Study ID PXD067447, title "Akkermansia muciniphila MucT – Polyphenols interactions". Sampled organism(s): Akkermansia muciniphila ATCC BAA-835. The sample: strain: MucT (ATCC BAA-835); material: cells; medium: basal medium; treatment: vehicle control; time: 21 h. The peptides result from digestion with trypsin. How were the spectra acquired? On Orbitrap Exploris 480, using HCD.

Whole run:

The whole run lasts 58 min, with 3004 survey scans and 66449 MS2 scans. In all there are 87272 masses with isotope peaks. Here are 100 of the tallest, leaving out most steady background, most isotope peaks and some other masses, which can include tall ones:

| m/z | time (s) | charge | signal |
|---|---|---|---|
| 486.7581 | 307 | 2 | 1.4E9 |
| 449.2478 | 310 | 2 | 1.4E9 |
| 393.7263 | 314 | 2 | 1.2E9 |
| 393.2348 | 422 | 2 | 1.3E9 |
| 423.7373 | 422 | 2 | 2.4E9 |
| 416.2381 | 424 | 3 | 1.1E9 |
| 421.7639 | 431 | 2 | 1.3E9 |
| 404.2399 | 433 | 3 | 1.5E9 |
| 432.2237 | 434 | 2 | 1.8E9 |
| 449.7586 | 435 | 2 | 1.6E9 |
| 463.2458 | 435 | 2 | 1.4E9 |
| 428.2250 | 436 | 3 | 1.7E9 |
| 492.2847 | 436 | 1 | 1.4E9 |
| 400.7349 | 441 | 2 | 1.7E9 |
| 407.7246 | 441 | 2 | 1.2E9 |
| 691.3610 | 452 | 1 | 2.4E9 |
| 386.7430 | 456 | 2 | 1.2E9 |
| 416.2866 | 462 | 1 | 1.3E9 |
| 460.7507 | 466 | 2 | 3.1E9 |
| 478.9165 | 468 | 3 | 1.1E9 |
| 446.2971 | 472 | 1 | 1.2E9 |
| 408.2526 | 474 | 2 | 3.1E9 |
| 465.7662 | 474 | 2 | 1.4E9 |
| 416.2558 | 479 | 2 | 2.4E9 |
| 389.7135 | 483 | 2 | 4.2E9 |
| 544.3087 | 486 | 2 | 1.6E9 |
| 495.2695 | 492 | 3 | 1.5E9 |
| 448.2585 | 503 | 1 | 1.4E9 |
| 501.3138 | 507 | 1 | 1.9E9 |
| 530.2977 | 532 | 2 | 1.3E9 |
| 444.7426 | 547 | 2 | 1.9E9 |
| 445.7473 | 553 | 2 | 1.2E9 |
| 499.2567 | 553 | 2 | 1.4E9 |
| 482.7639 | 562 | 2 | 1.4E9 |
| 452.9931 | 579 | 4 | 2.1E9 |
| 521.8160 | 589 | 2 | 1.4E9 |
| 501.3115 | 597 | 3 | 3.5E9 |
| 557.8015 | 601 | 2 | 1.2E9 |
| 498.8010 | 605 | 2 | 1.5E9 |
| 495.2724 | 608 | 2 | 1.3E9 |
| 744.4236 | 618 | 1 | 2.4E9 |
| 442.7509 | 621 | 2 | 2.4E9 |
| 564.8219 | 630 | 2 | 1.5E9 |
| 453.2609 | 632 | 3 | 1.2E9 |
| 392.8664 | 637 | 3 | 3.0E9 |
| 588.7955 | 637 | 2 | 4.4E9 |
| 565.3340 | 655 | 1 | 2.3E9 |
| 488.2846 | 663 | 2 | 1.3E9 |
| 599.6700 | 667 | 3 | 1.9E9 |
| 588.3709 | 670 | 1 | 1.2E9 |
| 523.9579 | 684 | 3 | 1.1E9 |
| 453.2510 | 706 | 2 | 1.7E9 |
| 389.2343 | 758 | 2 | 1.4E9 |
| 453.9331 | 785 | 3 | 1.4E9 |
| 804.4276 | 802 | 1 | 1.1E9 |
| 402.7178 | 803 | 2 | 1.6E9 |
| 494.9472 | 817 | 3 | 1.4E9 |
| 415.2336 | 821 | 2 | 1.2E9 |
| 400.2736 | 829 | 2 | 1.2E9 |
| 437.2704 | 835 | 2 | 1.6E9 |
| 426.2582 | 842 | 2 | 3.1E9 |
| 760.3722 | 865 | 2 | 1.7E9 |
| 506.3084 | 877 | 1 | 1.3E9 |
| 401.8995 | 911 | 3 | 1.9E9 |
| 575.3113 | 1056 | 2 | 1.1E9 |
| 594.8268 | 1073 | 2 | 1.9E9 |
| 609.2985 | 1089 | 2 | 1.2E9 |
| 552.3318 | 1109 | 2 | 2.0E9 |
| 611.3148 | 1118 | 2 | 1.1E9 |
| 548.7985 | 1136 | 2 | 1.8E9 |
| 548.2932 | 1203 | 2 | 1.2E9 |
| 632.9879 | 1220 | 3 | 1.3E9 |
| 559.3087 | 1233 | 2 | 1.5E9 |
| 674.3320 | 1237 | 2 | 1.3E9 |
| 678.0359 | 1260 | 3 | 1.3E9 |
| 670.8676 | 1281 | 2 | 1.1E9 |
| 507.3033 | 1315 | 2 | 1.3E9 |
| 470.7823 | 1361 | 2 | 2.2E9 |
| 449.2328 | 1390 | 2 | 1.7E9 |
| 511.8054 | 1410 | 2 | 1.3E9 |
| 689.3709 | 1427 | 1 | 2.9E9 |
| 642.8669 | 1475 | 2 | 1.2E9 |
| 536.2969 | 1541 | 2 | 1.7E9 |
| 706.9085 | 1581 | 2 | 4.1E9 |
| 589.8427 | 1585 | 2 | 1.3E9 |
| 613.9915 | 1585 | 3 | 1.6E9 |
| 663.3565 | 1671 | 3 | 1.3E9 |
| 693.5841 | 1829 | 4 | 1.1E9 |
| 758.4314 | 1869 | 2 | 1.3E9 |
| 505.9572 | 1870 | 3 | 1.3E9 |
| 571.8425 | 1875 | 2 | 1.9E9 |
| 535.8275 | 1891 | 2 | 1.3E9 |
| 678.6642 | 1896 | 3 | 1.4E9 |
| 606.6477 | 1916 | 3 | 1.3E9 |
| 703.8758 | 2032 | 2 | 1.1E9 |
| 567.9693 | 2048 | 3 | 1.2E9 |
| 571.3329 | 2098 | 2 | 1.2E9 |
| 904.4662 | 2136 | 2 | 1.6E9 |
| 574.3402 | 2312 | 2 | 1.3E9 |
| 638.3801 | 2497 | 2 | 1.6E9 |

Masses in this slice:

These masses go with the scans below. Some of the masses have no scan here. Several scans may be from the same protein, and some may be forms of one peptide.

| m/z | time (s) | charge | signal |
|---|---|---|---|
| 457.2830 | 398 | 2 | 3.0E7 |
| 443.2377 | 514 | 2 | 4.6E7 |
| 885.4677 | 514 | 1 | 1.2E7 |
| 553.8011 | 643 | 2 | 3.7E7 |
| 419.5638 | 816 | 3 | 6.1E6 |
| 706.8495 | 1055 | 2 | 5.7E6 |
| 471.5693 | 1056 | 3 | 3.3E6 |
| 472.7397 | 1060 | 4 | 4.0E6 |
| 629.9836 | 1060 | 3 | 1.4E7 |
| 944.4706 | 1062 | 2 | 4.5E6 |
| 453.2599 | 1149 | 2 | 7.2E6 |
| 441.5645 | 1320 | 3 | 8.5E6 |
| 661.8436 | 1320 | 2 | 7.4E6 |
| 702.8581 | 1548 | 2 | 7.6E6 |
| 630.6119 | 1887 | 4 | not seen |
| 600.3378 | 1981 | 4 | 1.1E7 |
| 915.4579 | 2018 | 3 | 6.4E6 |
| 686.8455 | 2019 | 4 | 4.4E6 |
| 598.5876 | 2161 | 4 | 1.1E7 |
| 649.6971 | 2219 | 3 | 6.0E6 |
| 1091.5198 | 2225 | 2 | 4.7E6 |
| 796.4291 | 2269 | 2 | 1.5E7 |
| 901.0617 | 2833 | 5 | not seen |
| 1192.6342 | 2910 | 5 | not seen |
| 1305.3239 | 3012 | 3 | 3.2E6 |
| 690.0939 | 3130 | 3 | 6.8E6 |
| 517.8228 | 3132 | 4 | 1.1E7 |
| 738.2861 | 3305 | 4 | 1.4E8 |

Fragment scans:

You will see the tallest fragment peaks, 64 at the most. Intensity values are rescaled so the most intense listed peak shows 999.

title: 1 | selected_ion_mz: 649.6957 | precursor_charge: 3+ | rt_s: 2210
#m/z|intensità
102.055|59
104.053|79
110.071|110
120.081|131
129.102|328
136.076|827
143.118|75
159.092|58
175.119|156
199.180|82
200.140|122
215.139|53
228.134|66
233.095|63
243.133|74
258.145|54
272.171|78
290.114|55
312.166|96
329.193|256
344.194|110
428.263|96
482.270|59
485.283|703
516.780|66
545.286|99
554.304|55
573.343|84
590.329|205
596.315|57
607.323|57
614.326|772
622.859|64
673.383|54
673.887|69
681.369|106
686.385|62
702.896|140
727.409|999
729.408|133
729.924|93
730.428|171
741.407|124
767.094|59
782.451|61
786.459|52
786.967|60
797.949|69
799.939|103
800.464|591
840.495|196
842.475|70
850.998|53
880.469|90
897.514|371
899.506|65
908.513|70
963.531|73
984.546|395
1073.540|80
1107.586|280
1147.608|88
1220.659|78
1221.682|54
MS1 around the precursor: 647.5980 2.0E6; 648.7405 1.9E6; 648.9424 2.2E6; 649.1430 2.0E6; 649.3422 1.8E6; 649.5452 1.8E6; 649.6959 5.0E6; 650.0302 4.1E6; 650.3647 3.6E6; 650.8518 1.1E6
Candidate: NLKFSPLYSGIIEGVGPR
Match confidence: 0.99
Source protein: tRNA uridine 5-carboxymethylaminomethyl modification enzyme MnmG (mnmG, B2UQB0)
Annotated peaks:
  102.06 immonium E
  120.08 immonium F
  136.08 immonium Y
  175.12 y1
  200.14 a2
  215.14 int. IE-CO
  228.13 b2
  243.13 int. IE
  258.15 int. SGI
  272.17 y2
  312.17 y3-NH3
  329.19 y3
  344.19 b6^2
  428.26 y4
  482.27 b8^2
  485.28 y5
  516.78 b9-H2O^2
  545.29 b10-H2O^2
  590.33 b5
  596.32 y6-H2O
  614.33 y6
  727.41 y7
  782.45 b7-H2O
  800.46 b7
  840.50 y8
  897.51 y9
  963.53 b8
  984.55 y10
  1107.59 b10
  1147.61 y11
  1220.66 b11

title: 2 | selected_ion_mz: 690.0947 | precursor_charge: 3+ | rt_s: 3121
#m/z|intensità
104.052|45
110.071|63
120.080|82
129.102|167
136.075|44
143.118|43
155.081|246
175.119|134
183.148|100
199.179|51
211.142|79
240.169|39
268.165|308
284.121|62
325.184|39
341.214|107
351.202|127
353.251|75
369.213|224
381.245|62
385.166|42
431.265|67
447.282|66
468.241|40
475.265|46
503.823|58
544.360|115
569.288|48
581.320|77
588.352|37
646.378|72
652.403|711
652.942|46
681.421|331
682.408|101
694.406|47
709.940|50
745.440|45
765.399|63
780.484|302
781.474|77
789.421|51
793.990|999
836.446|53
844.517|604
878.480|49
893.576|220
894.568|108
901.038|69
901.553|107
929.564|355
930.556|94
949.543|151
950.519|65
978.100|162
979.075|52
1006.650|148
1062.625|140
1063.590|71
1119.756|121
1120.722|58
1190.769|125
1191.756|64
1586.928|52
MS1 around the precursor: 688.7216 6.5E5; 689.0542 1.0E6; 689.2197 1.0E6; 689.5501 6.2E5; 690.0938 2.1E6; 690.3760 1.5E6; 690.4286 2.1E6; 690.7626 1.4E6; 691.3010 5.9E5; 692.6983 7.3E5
Candidate: IPGITPADIALLLVHLQKR
Match confidence: 0.99
Source protein: tRNA uridine 5-carboxymethylaminomethyl modification enzyme MnmG (mnmG, B2UQB0)
Annotated peaks:
  110.07 immonium H
  155.08 int. PG
  175.12 y1
  183.15 a2
  211.14 b2
  240.17 a3
  268.17 b3
  341.21 y5^2
  369.21 int. PGIT
  381.25 b4
  431.27 y3
  447.28 y7^2
  503.82 y8^2
  544.36 y4
  681.42 y5
  709.94 y12^2
  765.40 b8
  780.48 y6
  793.99 y14^2
  844.52 y15^2
  893.58 y7
  929.56 y17^2
  949.54 b10
  978.10 y18^2
  1006.65 y8
  1062.63 b11
  1119.76 y9
  1190.77 y10

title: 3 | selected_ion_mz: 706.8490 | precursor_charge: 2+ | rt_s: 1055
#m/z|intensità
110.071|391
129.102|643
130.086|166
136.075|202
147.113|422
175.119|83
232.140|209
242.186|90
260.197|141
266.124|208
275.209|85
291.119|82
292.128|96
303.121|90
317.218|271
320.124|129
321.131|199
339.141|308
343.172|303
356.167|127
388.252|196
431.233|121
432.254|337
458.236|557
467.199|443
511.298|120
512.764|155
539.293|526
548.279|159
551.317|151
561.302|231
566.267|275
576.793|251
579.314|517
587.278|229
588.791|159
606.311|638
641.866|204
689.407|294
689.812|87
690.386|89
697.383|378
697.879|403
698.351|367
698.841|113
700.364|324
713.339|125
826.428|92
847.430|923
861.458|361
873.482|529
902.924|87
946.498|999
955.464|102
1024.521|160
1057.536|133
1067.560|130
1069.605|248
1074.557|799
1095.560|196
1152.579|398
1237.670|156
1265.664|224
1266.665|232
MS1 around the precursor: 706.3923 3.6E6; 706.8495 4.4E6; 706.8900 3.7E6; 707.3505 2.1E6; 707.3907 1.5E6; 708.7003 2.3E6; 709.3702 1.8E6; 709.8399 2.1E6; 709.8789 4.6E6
Candidate: NSHQVFLEPEGR
Match confidence: 0.99
Source protein: tRNA uridine 5-carboxymethylaminomethyl modification enzyme MnmG (mnmG, B2UQB0)
Annotated peaks:
  110.07 immonium H
  175.12 y1
  232.14 y2
  266.12 int. HQ
  321.13 b3-H2O
  339.14 b3
  343.17 y3-H2O
  458.24 y4
  467.20 b4
  566.27 b5
  587.28 y5
  606.31 y10^2
  700.36 y6
  713.34 b6
  826.43 b7
  847.43 y7
  946.50 y8
  955.46 b8
  1057.54 y9-NH3
  1074.56 y9
Probably mixed in: EGRPVPPQYAGLK/2 at m/z 706.39, with y1 147.11, y2 260.20, y3 317.22, y4 388.25, b5 539.29, y5 551.32, b8 861.46, y8 873.48, b9 1024.52, y10 1069.61, b10 1095.56, b11 1152.58, b12 1265.66

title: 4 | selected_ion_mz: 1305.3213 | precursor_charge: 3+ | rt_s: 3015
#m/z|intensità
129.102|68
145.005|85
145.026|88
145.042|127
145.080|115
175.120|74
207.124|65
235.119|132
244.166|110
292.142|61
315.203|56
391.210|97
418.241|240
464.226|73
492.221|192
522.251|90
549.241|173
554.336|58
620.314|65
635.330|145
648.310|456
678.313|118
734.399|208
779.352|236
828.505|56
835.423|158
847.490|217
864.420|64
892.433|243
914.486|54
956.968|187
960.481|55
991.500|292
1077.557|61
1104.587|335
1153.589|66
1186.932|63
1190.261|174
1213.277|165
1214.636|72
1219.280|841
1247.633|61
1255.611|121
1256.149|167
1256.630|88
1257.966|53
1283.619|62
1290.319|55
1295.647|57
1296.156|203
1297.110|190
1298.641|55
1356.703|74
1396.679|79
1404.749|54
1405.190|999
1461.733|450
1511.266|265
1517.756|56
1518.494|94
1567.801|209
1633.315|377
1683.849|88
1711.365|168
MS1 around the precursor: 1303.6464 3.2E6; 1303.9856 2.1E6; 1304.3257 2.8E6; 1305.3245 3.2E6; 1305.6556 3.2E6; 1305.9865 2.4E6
Candidate: no reliable match

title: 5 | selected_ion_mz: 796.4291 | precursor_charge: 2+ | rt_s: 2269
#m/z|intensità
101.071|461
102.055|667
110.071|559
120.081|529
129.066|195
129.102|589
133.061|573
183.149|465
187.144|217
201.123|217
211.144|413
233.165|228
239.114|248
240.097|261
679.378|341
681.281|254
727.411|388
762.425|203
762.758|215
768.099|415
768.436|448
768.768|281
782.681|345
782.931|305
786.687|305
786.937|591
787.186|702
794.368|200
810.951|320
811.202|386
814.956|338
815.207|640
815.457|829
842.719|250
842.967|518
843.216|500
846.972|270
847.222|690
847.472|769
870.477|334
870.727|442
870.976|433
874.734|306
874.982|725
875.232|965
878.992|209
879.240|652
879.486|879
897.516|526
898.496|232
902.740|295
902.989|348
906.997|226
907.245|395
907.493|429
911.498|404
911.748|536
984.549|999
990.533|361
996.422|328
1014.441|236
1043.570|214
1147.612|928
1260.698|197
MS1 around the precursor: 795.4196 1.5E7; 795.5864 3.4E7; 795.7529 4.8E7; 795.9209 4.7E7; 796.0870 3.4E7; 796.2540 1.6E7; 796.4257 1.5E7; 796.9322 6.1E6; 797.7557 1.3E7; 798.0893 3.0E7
Against scan 1, this peptide measures about 355.22 Da lighter. Recurring here: that scan's y7, y9, y10 and y11.
Candidate: FSPLYSGIIEGVGPR
Match confidence: 0.90
Source protein: tRNA uridine 5-carboxymethylaminomethyl modification enzyme MnmG (mnmG, B2UQB0)
Annotated peaks:
  102.06 immonium E
  120.08 immonium F
  679.38 y13^2
  727.41 y7
  897.52 y9
  984.55 y10
  1147.61 y11
  1260.70 y12

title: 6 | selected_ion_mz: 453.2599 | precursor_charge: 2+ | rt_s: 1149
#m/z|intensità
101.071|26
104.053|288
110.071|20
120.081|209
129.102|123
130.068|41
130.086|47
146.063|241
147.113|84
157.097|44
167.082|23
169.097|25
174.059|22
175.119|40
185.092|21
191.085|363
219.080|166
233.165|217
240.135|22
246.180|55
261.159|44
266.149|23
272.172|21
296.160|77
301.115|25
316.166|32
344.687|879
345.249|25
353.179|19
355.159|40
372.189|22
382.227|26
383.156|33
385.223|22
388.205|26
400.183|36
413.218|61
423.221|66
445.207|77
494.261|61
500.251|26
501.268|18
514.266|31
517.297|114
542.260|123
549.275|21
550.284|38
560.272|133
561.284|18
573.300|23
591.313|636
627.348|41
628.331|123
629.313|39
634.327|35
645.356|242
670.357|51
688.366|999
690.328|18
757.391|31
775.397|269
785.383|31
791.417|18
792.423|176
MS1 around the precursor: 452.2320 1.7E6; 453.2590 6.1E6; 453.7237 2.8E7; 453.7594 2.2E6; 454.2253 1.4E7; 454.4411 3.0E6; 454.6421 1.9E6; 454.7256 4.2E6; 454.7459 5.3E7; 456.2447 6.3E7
Candidate: LFQGDVVK
Match confidence: 0.99
Source protein: tRNA uridine 5-carboxymethylaminomethyl modification enzyme MnmG (mnmG, B2UQB0)
Annotated peaks:
  101.07 immonium Q
  120.08 immonium F
  129.10 y1-H2O
  130.09 y1-NH3
  147.11 y1
  233.17 a2
  246.18 y2
  261.16 b2
  301.12 int. QGD
  345.25 y3
  372.19 b3-NH3
  388.21 y7-NH3^2
  400.18 int. QGDV
  517.30 y5
  627.35 y6-H2O
  628.33 y6-NH3
  645.36 y6
  775.40 y7-NH3
  792.42 y7
Probably mixed in: MSPPAFEK/2 at m/z 453.72, with b2 219.08, y3 423.22, y4 494.26, y5 591.31, y6 688.37

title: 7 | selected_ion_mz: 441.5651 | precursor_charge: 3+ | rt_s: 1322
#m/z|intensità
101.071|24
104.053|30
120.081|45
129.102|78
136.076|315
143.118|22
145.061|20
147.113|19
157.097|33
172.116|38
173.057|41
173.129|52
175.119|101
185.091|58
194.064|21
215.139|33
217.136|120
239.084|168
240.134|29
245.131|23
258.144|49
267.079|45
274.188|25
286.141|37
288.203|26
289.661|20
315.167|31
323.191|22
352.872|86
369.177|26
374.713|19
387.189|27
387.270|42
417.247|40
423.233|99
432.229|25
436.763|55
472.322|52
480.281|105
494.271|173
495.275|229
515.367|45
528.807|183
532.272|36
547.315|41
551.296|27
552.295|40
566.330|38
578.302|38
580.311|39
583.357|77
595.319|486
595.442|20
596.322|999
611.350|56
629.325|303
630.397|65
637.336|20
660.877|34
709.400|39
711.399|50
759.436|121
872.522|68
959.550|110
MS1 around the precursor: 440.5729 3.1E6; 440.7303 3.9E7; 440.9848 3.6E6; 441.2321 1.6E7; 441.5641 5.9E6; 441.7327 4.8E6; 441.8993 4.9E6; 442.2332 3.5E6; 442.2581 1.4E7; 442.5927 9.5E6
Candidate: YCPSIEDKIVR
Match confidence: 0.99
Source protein: tRNA uridine 5-carboxymethylaminomethyl modification enzyme MnmG (mnmG, B2UQB0)
Annotated peaks:
  136.08 immonium Y
  175.12 y1
  239.08 a2
  267.08 b2
  274.19 y2
  352.87 y9^3
  387.27 y3
  436.76 y7^2
  480.28 y8^2
  515.37 y4
  528.81 y9^2
  580.31 y10^2
  630.40 y5
  759.44 y6
  872.52 y7
  959.55 y8
Probably mixed in: DGITATFR/2 at m/z 440.73, with b2 173.06, b3 286.14, b4 387.19, y3 423.23, y4 494.27, y5 595.32

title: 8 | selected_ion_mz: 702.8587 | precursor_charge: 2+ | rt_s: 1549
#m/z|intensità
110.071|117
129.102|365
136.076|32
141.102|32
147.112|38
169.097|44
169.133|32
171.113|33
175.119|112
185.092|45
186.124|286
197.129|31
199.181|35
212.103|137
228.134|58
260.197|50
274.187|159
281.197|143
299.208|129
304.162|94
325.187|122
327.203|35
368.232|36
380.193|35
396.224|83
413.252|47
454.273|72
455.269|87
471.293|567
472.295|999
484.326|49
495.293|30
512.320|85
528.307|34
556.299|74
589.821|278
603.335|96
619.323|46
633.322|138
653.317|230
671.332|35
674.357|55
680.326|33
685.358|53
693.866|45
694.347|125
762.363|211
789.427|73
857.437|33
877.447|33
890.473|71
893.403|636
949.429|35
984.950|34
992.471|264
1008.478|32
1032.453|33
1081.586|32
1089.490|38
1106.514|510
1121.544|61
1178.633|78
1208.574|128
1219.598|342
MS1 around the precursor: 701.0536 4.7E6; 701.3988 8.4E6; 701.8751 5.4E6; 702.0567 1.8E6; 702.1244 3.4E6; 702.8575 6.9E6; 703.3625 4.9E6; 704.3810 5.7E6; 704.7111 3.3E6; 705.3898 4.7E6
Candidate: GKLNVMESLEER
Match confidence: 0.99
Source protein: Cytidyltransferase-related domain protein (Amuc_1747, B2UMK9)
Annotated peaks:
  169.10 b2-NH3
  175.12 y1
  186.12 b2
  228.13 int. LN
  281.20 b3-H2O
  299.21 b3
  304.16 y2
  327.20 int. LNV
  396.22 b4-NH3
  413.25 b4
  484.33 a5
  495.29 b5-NH3
  512.32 b5
  633.32 y5
  674.36 y11^2
  694.35 precursor-NH3^2
  762.36 y6
  893.40 y7
  992.47 y8
  1089.49 y9-NH3
  1106.51 y9
  1219.60 y10

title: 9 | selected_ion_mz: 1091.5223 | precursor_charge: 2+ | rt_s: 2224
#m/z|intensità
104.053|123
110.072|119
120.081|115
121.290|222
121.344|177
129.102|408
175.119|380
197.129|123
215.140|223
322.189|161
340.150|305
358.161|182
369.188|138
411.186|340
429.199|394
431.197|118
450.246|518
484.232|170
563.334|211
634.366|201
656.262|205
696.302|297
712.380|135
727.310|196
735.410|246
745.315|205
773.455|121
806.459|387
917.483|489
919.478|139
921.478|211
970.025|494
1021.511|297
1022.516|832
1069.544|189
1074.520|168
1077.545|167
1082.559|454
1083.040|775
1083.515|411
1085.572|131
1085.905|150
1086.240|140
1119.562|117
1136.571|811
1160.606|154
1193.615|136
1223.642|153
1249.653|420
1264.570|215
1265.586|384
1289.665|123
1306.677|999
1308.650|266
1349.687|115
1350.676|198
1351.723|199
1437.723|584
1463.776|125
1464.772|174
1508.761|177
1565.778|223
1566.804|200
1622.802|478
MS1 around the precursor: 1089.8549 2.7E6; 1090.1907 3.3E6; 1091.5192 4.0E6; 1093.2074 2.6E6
Candidate: EIDAMGGAMGLNTDATAIQFR
Match confidence: 0.99
Source protein: tRNA uridine 5-carboxymethylaminomethyl modification enzyme MnmG (mnmG, B2UQB0)
Annotated peaks:
  104.05 immonium M
  120.08 immonium F
  175.12 y1
  215.14 a2
  322.19 y2
  340.15 b3-H2O
  358.16 b3
  411.19 b4-H2O
  429.20 b4
  431.20 int. IDAM
  450.25 y3
  563.33 y4
  634.37 y5
  656.26 b7-H2O
  727.31 b8-H2O
  735.41 y6
  745.32 b8
  806.46 y7
  921.48 y8
  1022.52 y9
  1119.56 y10-NH3
  1136.57 y10
  1249.65 y11
  1289.67 y12-NH3
  1306.68 y12
  1437.72 y13
  1508.76 y14
  1565.78 y15
  1622.80 y16

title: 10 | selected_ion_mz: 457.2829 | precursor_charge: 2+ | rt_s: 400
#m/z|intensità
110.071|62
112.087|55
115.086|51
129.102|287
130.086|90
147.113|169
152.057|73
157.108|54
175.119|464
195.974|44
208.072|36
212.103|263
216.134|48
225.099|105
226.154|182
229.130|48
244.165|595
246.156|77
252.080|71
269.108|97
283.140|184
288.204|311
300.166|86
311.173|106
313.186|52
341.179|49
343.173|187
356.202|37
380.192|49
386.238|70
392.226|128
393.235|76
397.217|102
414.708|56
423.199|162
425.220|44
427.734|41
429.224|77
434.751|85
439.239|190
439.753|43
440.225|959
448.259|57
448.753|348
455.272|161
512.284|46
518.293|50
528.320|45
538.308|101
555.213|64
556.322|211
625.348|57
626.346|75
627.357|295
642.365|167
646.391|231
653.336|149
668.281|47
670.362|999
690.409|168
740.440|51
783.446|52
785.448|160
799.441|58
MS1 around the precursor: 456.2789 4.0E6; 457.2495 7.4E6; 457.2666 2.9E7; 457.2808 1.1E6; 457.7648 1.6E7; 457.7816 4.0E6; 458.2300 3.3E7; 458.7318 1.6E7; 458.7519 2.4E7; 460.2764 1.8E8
Candidate: KPSLRQGK
Match confidence: 0.35
Source protein: Uncharacterized protein (AMLFYP55_00663, A0A6N2U198), if the peptide is right
Annotated peaks:
  112.09 immonium R-NH3
  129.10 y1-H2O
  130.09 y1-NH3
  147.11 y1
  226.15 b2
  313.19 b3
  393.24 y7^2

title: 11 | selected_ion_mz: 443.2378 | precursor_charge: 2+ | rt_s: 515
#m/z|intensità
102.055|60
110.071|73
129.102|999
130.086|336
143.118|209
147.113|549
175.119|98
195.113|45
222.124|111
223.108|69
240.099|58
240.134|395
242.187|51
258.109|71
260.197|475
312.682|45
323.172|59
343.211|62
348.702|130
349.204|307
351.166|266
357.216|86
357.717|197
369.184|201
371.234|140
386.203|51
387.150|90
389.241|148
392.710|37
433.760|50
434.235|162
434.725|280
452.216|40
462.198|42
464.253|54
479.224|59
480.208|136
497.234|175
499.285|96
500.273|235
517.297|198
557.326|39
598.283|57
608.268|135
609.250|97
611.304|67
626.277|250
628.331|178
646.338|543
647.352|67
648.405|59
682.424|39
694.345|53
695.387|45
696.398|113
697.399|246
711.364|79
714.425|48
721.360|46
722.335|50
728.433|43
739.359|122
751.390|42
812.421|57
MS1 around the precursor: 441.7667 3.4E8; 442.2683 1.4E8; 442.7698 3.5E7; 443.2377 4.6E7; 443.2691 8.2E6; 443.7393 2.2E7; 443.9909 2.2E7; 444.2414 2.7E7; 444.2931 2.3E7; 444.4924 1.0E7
Candidate: PAAEQELK
Match confidence: 0.99
Source protein: Uncharacterized protein (AMLFYP55_00663, A0A6N2U198)
Annotated peaks:
  102.06 immonium E
  129.10 y1-H2O
  130.09 y1-NH3
  147.11 y1
  222.12 b3-H2O
  240.10 int. EQ-H2O
  240.13 b3
  242.19 y2-H2O
  258.11 int. EQ
  260.20 y2
  351.17 b4-H2O
  387.15 int. EQE
  389.24 y3
  434.24 precursor-H2O^2
  434.73 precursor-NH3^2
  479.22 b5-H2O
  480.21 b5-NH3
  497.23 b5
  499.29 y4-H2O
  500.27 y4-NH3
  517.30 y4
  598.28 a6
  608.27 b6-H2O
  609.25 b6-NH3
  626.28 b6
  628.33 y5-H2O
  646.34 y5
  711.36 a7
  722.34 b7-NH3
  739.36 b7

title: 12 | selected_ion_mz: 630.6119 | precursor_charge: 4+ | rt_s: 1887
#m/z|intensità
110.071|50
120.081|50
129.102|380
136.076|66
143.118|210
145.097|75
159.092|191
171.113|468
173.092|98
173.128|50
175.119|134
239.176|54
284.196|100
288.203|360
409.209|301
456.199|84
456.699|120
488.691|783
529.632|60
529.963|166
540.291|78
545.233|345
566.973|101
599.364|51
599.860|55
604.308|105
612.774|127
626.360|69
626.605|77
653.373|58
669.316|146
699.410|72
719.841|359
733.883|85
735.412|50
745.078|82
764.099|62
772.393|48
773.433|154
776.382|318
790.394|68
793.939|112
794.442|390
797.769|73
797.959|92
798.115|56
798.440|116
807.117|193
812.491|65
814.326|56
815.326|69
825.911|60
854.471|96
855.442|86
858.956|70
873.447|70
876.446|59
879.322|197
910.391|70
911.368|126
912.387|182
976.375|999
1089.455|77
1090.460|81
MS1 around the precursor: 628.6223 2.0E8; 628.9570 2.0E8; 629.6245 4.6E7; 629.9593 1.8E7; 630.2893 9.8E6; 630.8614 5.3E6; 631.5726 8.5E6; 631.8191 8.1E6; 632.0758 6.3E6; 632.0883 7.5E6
Candidate: KTGLADLIIKEELEGQKIHDIR
Match confidence: 0.90
Source protein: Cytidyltransferase-related domain protein (Amuc_1747, B2UMK9)
Annotated peaks:
  110.07 immonium H
  175.12 y1
  288.20 y2
  540.29 y4
  626.36 precursor-NH3^4
  626.61 precursor-NH3^4 13C
  653.37 y5
  699.41 b7
  733.88 y12^2
  745.08 y19^3
  764.10 y20^3
  797.77 y21^3
  812.49 b8
  854.47 y14^2

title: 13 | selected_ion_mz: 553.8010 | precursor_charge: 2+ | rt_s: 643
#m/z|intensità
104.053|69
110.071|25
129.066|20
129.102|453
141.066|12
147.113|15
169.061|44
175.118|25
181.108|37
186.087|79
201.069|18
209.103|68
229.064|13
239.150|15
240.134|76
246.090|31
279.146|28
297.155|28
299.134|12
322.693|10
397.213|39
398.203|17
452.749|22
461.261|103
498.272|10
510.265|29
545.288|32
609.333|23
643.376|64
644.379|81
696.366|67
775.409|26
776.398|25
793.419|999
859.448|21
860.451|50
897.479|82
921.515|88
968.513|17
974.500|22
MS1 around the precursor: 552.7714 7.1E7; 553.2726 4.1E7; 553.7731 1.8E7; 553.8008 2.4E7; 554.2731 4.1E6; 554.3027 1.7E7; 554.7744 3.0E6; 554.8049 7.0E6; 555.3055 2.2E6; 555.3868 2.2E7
Candidate: QGKSAEAFLR
Match confidence: 0.90
Source protein: Uncharacterized protein (AMLFYP55_00663, A0A6N2U198)
Annotated peaks:
  169.06 b2-NH3
  175.12 y1
  186.09 b2
  297.16 b3-NH3
  397.21 y7^2
  452.75 y8-NH3^2
  461.26 y8^2
  545.29 precursor-NH3^2
  775.41 y7-H2O
  776.40 y7-NH3
  793.42 y7
  921.52 y8

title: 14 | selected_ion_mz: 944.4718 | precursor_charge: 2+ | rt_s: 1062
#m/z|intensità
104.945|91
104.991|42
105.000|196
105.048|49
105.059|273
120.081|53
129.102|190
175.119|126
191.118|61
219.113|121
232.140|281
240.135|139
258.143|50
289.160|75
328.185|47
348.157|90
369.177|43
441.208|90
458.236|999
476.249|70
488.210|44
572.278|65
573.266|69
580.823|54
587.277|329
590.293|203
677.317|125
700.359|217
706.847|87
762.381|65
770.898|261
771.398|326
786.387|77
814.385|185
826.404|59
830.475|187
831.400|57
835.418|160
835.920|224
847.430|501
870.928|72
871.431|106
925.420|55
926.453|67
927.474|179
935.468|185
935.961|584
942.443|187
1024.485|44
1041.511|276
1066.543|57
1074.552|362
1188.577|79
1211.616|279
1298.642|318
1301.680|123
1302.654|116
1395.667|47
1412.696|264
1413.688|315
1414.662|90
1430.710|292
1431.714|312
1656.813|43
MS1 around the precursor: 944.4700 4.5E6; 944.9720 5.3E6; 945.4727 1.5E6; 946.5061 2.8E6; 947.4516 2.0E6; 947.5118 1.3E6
Against scan 3, this peptide measures about 475.25 Da heavier. The peaks in common include that scan's y1, y2, y4, y5, y6, y7 and y9. Shifted by that mass: scan 3's b3 to 814.39 (b7 here), b4 to 942.44 (b8 here), b5 to 1041.51 (b9 here), b6 to 1188.58 (b10 here), b7 to 1301.68 (b11 here).
Candidate: FAEKNSHQVFLEPEGR
Match confidence: 0.99
Source protein: tRNA uridine 5-carboxymethylaminomethyl modification enzyme MnmG (mnmG, B2UQB0)
Annotated peaks:
  120.08 immonium F
  175.12 y1
  191.12 a2
  219.11 b2
  232.14 y2
  240.14 int. EK-H2O
  258.14 int. EK
  348.16 b3
  441.21 y4-NH3
  458.24 y4
  476.25 b4
  572.28 b5-H2O
  573.27 b5-NH3
  587.28 y5
  590.29 b5
  677.32 b6
  700.36 y6
  706.85 y12^2
  762.38 y13-NH3^2
  770.90 y13^2
  771.40 y13^2 13C
  786.39 a7
  814.39 b7
  826.40 y14-H2O^2
  835.42 y14^2
  835.92 y14^2 13C
  847.43 y7
  870.93 y15^2
  871.43 y15^2 13C
  925.42 b8-NH3
  935.47 precursor-H2O^2
  935.96 precursor-NH3^2
  942.44 b8
  1024.49 b9-NH3
  1041.51 b9
  1074.55 y9
  1188.58 b10
  1211.62 y10
  1298.64 y11
  1301.68 b11
  1395.67 y12-NH3
  1412.70 y12
  1413.69 b12-NH3
  1430.71 b12
  1431.71 b12 13C
  1656.81 b14

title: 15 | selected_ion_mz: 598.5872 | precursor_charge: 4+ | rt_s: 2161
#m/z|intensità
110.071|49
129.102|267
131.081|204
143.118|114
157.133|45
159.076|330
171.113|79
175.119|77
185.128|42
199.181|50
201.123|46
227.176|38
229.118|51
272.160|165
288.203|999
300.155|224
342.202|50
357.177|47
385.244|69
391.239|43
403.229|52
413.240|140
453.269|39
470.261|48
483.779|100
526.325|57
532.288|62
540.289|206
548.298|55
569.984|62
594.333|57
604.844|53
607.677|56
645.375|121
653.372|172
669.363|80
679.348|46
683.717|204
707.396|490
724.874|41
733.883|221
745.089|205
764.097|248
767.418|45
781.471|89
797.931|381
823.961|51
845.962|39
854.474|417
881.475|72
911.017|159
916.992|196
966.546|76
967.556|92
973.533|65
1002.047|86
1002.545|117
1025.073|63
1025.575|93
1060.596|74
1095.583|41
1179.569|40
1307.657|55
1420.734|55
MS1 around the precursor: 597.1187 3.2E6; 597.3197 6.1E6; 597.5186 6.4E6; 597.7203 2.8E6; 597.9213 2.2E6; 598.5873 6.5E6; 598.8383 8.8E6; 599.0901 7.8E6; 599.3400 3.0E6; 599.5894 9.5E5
Against scan 12, the neutral mass is about 128.10 Da lighter. Shared peaks include scan 12's y1, y2, y4, y5, y12^2, y14^2, y19^3 and y20^3.
Candidate: TGLADLIIKEELEGQKIHDIR
Match confidence: 0.99
Source protein: Cytidyltransferase-related domain protein (Amuc_1747, B2UMK9)
Annotated peaks:
  110.07 immonium H
  131.08 a2
  143.12 int. GL-CO
  157.13 int. LA-CO
  159.08 b2
  171.11 int. GL
  175.12 y1
  185.13 int. LA
  199.18 int. LI-CO
  201.12 int. DL-CO
  227.18 int. LI
  229.12 int. DL
  272.16 b3
  288.20 y2
  300.16 int. LAD
  342.20 int. DLI
  357.18 int. GLAD
  391.24 y6^2
  403.23 y3
  413.24 int. LADL
  483.78 y8^2
  532.29 y13^3
  540.29 y4
  548.30 y9^2
  569.98 y14^3
  594.33 precursor-NH3^4
  604.84 y10^2
  607.68 y15^3
  645.38 y16^3
  653.37 y5
  669.36 y11^2
  683.72 y17^3
  707.40 y18^3
  724.87 y12-H2O^2
  733.88 y12^2
  745.09 y19^3
  764.10 y20^3
  781.47 y6
  797.93 y13^2
  845.96 y14-NH3^2
  854.47 y14^2
  911.02 y15^2
  966.55 y8
  967.56 y16^2
  1025.07 y17^2
  1025.58 y17^2 13C
  1060.60 y18^2
  1095.58 y9

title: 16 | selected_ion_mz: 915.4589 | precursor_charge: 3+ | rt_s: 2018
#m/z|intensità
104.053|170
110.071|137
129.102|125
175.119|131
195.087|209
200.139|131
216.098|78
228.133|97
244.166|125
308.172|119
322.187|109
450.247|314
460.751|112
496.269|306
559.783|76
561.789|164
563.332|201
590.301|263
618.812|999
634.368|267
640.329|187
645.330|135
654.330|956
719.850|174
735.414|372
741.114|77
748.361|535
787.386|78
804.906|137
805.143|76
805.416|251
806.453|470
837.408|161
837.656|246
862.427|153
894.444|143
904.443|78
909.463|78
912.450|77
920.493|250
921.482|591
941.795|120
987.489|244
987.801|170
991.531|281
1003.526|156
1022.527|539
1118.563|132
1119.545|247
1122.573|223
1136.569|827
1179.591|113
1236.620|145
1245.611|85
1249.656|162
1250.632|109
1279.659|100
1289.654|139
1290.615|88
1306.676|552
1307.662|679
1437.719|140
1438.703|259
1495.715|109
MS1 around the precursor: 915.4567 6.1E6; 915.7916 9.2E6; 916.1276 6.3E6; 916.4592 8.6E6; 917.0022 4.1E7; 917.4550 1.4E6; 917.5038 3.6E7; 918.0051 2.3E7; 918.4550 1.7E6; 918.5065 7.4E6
Against scan 9, the neutral mass is about 562.32 Da heavier. Shared peaks include scan 9's y6, y7, y8, y9, y10, y11, y12 and y13. Shifted by that mass: scan 9's b3 to 920.49 (b8 here), b4 to 991.53 (b9 here), b8 to 1307.66 (b13 here).
Candidate: GHIVREIDAMGGAMGLNTDATAIQFR
Match confidence: 0.99
Source protein: tRNA uridine 5-carboxymethylaminomethyl modification enzyme MnmG (mnmG, B2UQB0)
Annotated peaks:
  104.05 immonium M
  110.07 immonium H
  175.12 y1
  195.09 b2
  200.14 int. LN-CO
  216.10 int. NT
  228.13 int. LN
  308.17 b3
  322.19 y2
  450.25 y3
  460.75 b8^2
  496.27 b9^2
  559.78 y10-H2O^2
  561.79 b10^2
  590.30 b11^2
  618.81 b12^2
  634.37 y5
  645.33 b13-H2O^2
  654.33 b13^2
  719.85 b14^2
  735.41 y6
  748.36 b15^2
  804.91 b16^2
  806.45 y7
  909.46 precursor-H2O^3
  912.45 b18^2
  920.49 b8
  921.48 y8
  991.53 b9
  1022.53 y9
  1118.56 y10-H2O
  1119.55 y10-NH3
  1122.57 b10
  1136.57 y10
  1179.59 b11
  1236.62 b12
  1249.66 y11
  1279.66 a13
  1290.62 b13-NH3
  1306.68 y12
  1307.66 b13
  1437.72 y13
  1438.70 b14
  1495.72 b15

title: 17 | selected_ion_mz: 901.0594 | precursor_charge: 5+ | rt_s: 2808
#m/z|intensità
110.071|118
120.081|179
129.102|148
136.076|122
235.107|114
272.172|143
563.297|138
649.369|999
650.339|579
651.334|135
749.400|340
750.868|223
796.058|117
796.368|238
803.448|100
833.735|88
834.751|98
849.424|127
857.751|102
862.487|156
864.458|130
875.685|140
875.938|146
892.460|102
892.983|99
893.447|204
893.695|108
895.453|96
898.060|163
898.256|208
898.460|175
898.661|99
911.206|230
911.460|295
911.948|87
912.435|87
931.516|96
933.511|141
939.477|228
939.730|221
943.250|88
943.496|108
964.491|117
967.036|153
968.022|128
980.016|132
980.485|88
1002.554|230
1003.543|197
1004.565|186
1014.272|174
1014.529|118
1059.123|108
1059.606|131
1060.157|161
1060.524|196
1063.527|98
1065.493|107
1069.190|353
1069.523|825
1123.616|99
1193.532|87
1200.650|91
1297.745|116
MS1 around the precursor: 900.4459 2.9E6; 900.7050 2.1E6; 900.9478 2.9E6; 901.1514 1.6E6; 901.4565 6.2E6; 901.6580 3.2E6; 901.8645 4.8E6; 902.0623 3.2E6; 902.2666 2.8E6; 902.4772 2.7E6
Candidate: no peptide assigned

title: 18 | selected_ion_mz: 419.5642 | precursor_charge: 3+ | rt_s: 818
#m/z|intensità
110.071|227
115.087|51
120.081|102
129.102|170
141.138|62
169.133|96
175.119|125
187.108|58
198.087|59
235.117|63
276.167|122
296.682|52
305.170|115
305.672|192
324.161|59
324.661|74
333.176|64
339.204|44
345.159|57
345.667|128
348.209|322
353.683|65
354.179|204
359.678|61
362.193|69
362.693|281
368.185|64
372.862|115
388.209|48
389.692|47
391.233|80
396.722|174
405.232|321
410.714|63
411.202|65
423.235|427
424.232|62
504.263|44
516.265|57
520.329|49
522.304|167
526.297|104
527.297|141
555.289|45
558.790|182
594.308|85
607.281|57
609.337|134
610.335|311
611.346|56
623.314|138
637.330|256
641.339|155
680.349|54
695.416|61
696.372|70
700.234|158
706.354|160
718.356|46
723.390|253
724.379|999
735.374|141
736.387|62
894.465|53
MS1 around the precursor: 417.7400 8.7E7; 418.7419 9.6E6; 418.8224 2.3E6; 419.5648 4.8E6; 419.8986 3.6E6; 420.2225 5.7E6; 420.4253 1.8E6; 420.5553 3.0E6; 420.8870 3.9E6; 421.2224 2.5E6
Candidate: KPHTGVDVFTR
Match confidence: 0.99
Source protein: Cytidyltransferase-related domain protein (Amuc_1747, B2UMK9)
Annotated peaks:
  110.07 immonium H
  120.08 immonium F
  175.12 y1
  276.17 y2
  359.68 b7-NH3^2
  388.21 y7-H2O^2
  423.24 y3
  504.26 b5-NH3
  516.27 y9^2
  522.30 y4
  607.28 int. PHTGVD
  637.33 y5
  718.36 b7-NH3
  735.37 b7
  894.47 y8

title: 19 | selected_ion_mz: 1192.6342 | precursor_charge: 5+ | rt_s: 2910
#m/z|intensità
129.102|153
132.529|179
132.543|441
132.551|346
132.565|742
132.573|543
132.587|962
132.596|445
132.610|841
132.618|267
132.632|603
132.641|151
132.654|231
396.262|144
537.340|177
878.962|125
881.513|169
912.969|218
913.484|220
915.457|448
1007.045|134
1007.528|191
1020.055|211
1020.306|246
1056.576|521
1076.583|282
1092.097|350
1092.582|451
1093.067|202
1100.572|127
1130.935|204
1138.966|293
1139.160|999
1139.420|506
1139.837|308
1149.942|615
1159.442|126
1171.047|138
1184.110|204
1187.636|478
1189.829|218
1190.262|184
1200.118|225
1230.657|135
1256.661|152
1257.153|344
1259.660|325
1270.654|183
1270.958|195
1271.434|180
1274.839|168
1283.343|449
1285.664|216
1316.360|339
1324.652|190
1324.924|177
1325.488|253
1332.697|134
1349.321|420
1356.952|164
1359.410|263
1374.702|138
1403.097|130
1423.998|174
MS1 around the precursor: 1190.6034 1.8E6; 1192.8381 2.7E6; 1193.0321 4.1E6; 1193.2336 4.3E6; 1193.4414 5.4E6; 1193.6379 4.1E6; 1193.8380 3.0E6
Candidate: no peptide assigned

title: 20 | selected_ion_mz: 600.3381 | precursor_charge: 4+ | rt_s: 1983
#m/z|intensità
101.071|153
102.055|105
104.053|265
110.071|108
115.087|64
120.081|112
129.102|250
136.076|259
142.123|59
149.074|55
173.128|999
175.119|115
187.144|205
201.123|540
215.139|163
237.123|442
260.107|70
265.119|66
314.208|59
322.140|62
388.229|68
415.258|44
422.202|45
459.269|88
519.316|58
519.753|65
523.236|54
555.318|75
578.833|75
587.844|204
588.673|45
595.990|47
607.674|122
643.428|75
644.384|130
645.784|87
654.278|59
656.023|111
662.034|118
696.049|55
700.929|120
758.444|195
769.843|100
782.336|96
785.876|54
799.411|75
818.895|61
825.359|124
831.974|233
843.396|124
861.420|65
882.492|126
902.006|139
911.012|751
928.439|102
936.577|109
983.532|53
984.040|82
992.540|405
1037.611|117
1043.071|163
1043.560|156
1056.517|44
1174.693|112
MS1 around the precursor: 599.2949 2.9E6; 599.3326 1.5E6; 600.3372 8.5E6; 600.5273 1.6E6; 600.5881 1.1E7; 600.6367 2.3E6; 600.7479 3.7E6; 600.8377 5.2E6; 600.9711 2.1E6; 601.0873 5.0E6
Candidate: TVITYGTFDLLHTGHVNLLKR
Match confidence: 0.99
Source protein: Cytidyltransferase-related domain protein (Amuc_1747, B2UMK9)
Annotated peaks:
  110.07 immonium H
  120.08 immonium F
  136.08 immonium Y
  173.13 a2
  175.12 y1
  187.14 int. IT-CO
  201.12 b2
  215.14 int. IT
  237.12 int. TY-CO
  265.12 int. TY
  314.21 b3
  322.14 int. TYG
  415.26 b4
  519.32 y9^2
  578.83 y10-H2O^2
  587.84 y10^2
  588.67 y15^3
  607.67 y16^3
  643.43 y5
  644.38 y11^2
  662.03 y17^3
  700.93 y12^2
  758.44 y13^2
  831.97 y14^2
  882.49 y15^2
  902.01 y16-H2O^2
  911.01 y16^2
  936.58 y8
  983.53 y17-H2O^2
  984.04 y17-NH3^2
  992.54 y17^2
  1037.61 y9
  1043.07 y18^2
  1174.69 y10

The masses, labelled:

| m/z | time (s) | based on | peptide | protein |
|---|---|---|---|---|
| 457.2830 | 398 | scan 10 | KPSLRQGK (only a guess) | Uncharacterized protein (A0A6N2U198), if the peptide is right |
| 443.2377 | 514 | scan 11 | PAAEQELK | Uncharacterized protein (A0A6N2U198) |
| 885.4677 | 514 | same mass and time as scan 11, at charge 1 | PAAEQELK | Uncharacterized protein (A0A6N2U198) |
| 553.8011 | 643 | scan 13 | QGKSAEAFLR | Uncharacterized protein (A0A6N2U198) |
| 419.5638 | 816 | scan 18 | KPHTGVDVFTR | Cytidyltransferase-related domain protein (B2UMK9) |
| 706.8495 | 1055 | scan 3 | NSHQVFLEPEGR | mnmG |
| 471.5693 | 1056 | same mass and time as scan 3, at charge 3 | NSHQVFLEPEGR | mnmG |
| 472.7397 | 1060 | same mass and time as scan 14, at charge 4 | FAEKNSHQVFLEPEGR | mnmG |
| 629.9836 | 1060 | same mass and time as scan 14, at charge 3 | FAEKNSHQVFLEPEGR | mnmG |
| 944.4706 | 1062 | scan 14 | FAEKNSHQVFLEPEGR | mnmG |
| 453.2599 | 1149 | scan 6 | LFQGDVVK | mnmG |
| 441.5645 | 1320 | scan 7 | YCPSIEDKIVR | mnmG |
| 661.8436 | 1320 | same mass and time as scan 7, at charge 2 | YCPSIEDKIVR | mnmG |
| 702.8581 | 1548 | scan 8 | GKLNVMESLEER | Cytidyltransferase-related domain protein (B2UMK9) |
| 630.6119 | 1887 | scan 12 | KTGLADLIIKEELEGQKIHDIR | Cytidyltransferase-related domain protein (B2UMK9) |
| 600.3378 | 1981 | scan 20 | TVITYGTFDLLHTGHVNLLKR | Cytidyltransferase-related domain protein (B2UMK9) |
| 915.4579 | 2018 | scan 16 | GHIVREIDAMGGAMGLNTDATAIQFR | mnmG |
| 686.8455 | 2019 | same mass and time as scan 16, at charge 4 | GHIVREIDAMGGAMGLNTDATAIQFR | mnmG |
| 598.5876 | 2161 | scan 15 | TGLADLIIKEELEGQKIHDIR | Cytidyltransferase-related domain protein (B2UMK9) |
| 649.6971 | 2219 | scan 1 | NLKFSPLYSGIIEGVGPR | mnmG |
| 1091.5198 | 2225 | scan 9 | EIDAMGGAMGLNTDATAIQFR | mnmG |
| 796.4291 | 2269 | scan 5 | FSPLYSGIIEGVGPR | mnmG |
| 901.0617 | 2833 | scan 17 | not assigned | - |
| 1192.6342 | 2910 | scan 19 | not assigned | - |
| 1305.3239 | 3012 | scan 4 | not assigned | - |
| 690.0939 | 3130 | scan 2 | IPGITPADIALLLVHLQKR | mnmG |
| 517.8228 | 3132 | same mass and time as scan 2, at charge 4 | IPGITPADIALLLVHLQKR | mnmG |
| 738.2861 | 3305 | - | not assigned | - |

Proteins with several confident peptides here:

- Scans 1, 2, 3, 5, 6, 7, 9, 14 and 16: 9 peptides of tRNA uridine 5-carboxymethylaminomethyl modification enzyme MnmG (mnmG, B2UQB0). These scans cover residues 62-87, 125-132, 281-325 and 605-623 of its 628 residues.
- Scans 8, 12, 15, 18 and 20: 5 peptides of Cytidyltransferase-related domain protein (Amuc_1747, B2UMK9). These scans cover residues 3-23, 45-56, 62-83 and 328-338 of its 451 residues.
- Scans 11 and 13: 2 peptides of Uncharacterized protein (AMLFYP55_00663, A0A6N2U198). These scans cover residues 290-299 and 395-402 of its 502 residues. Scan 10 may belong here too.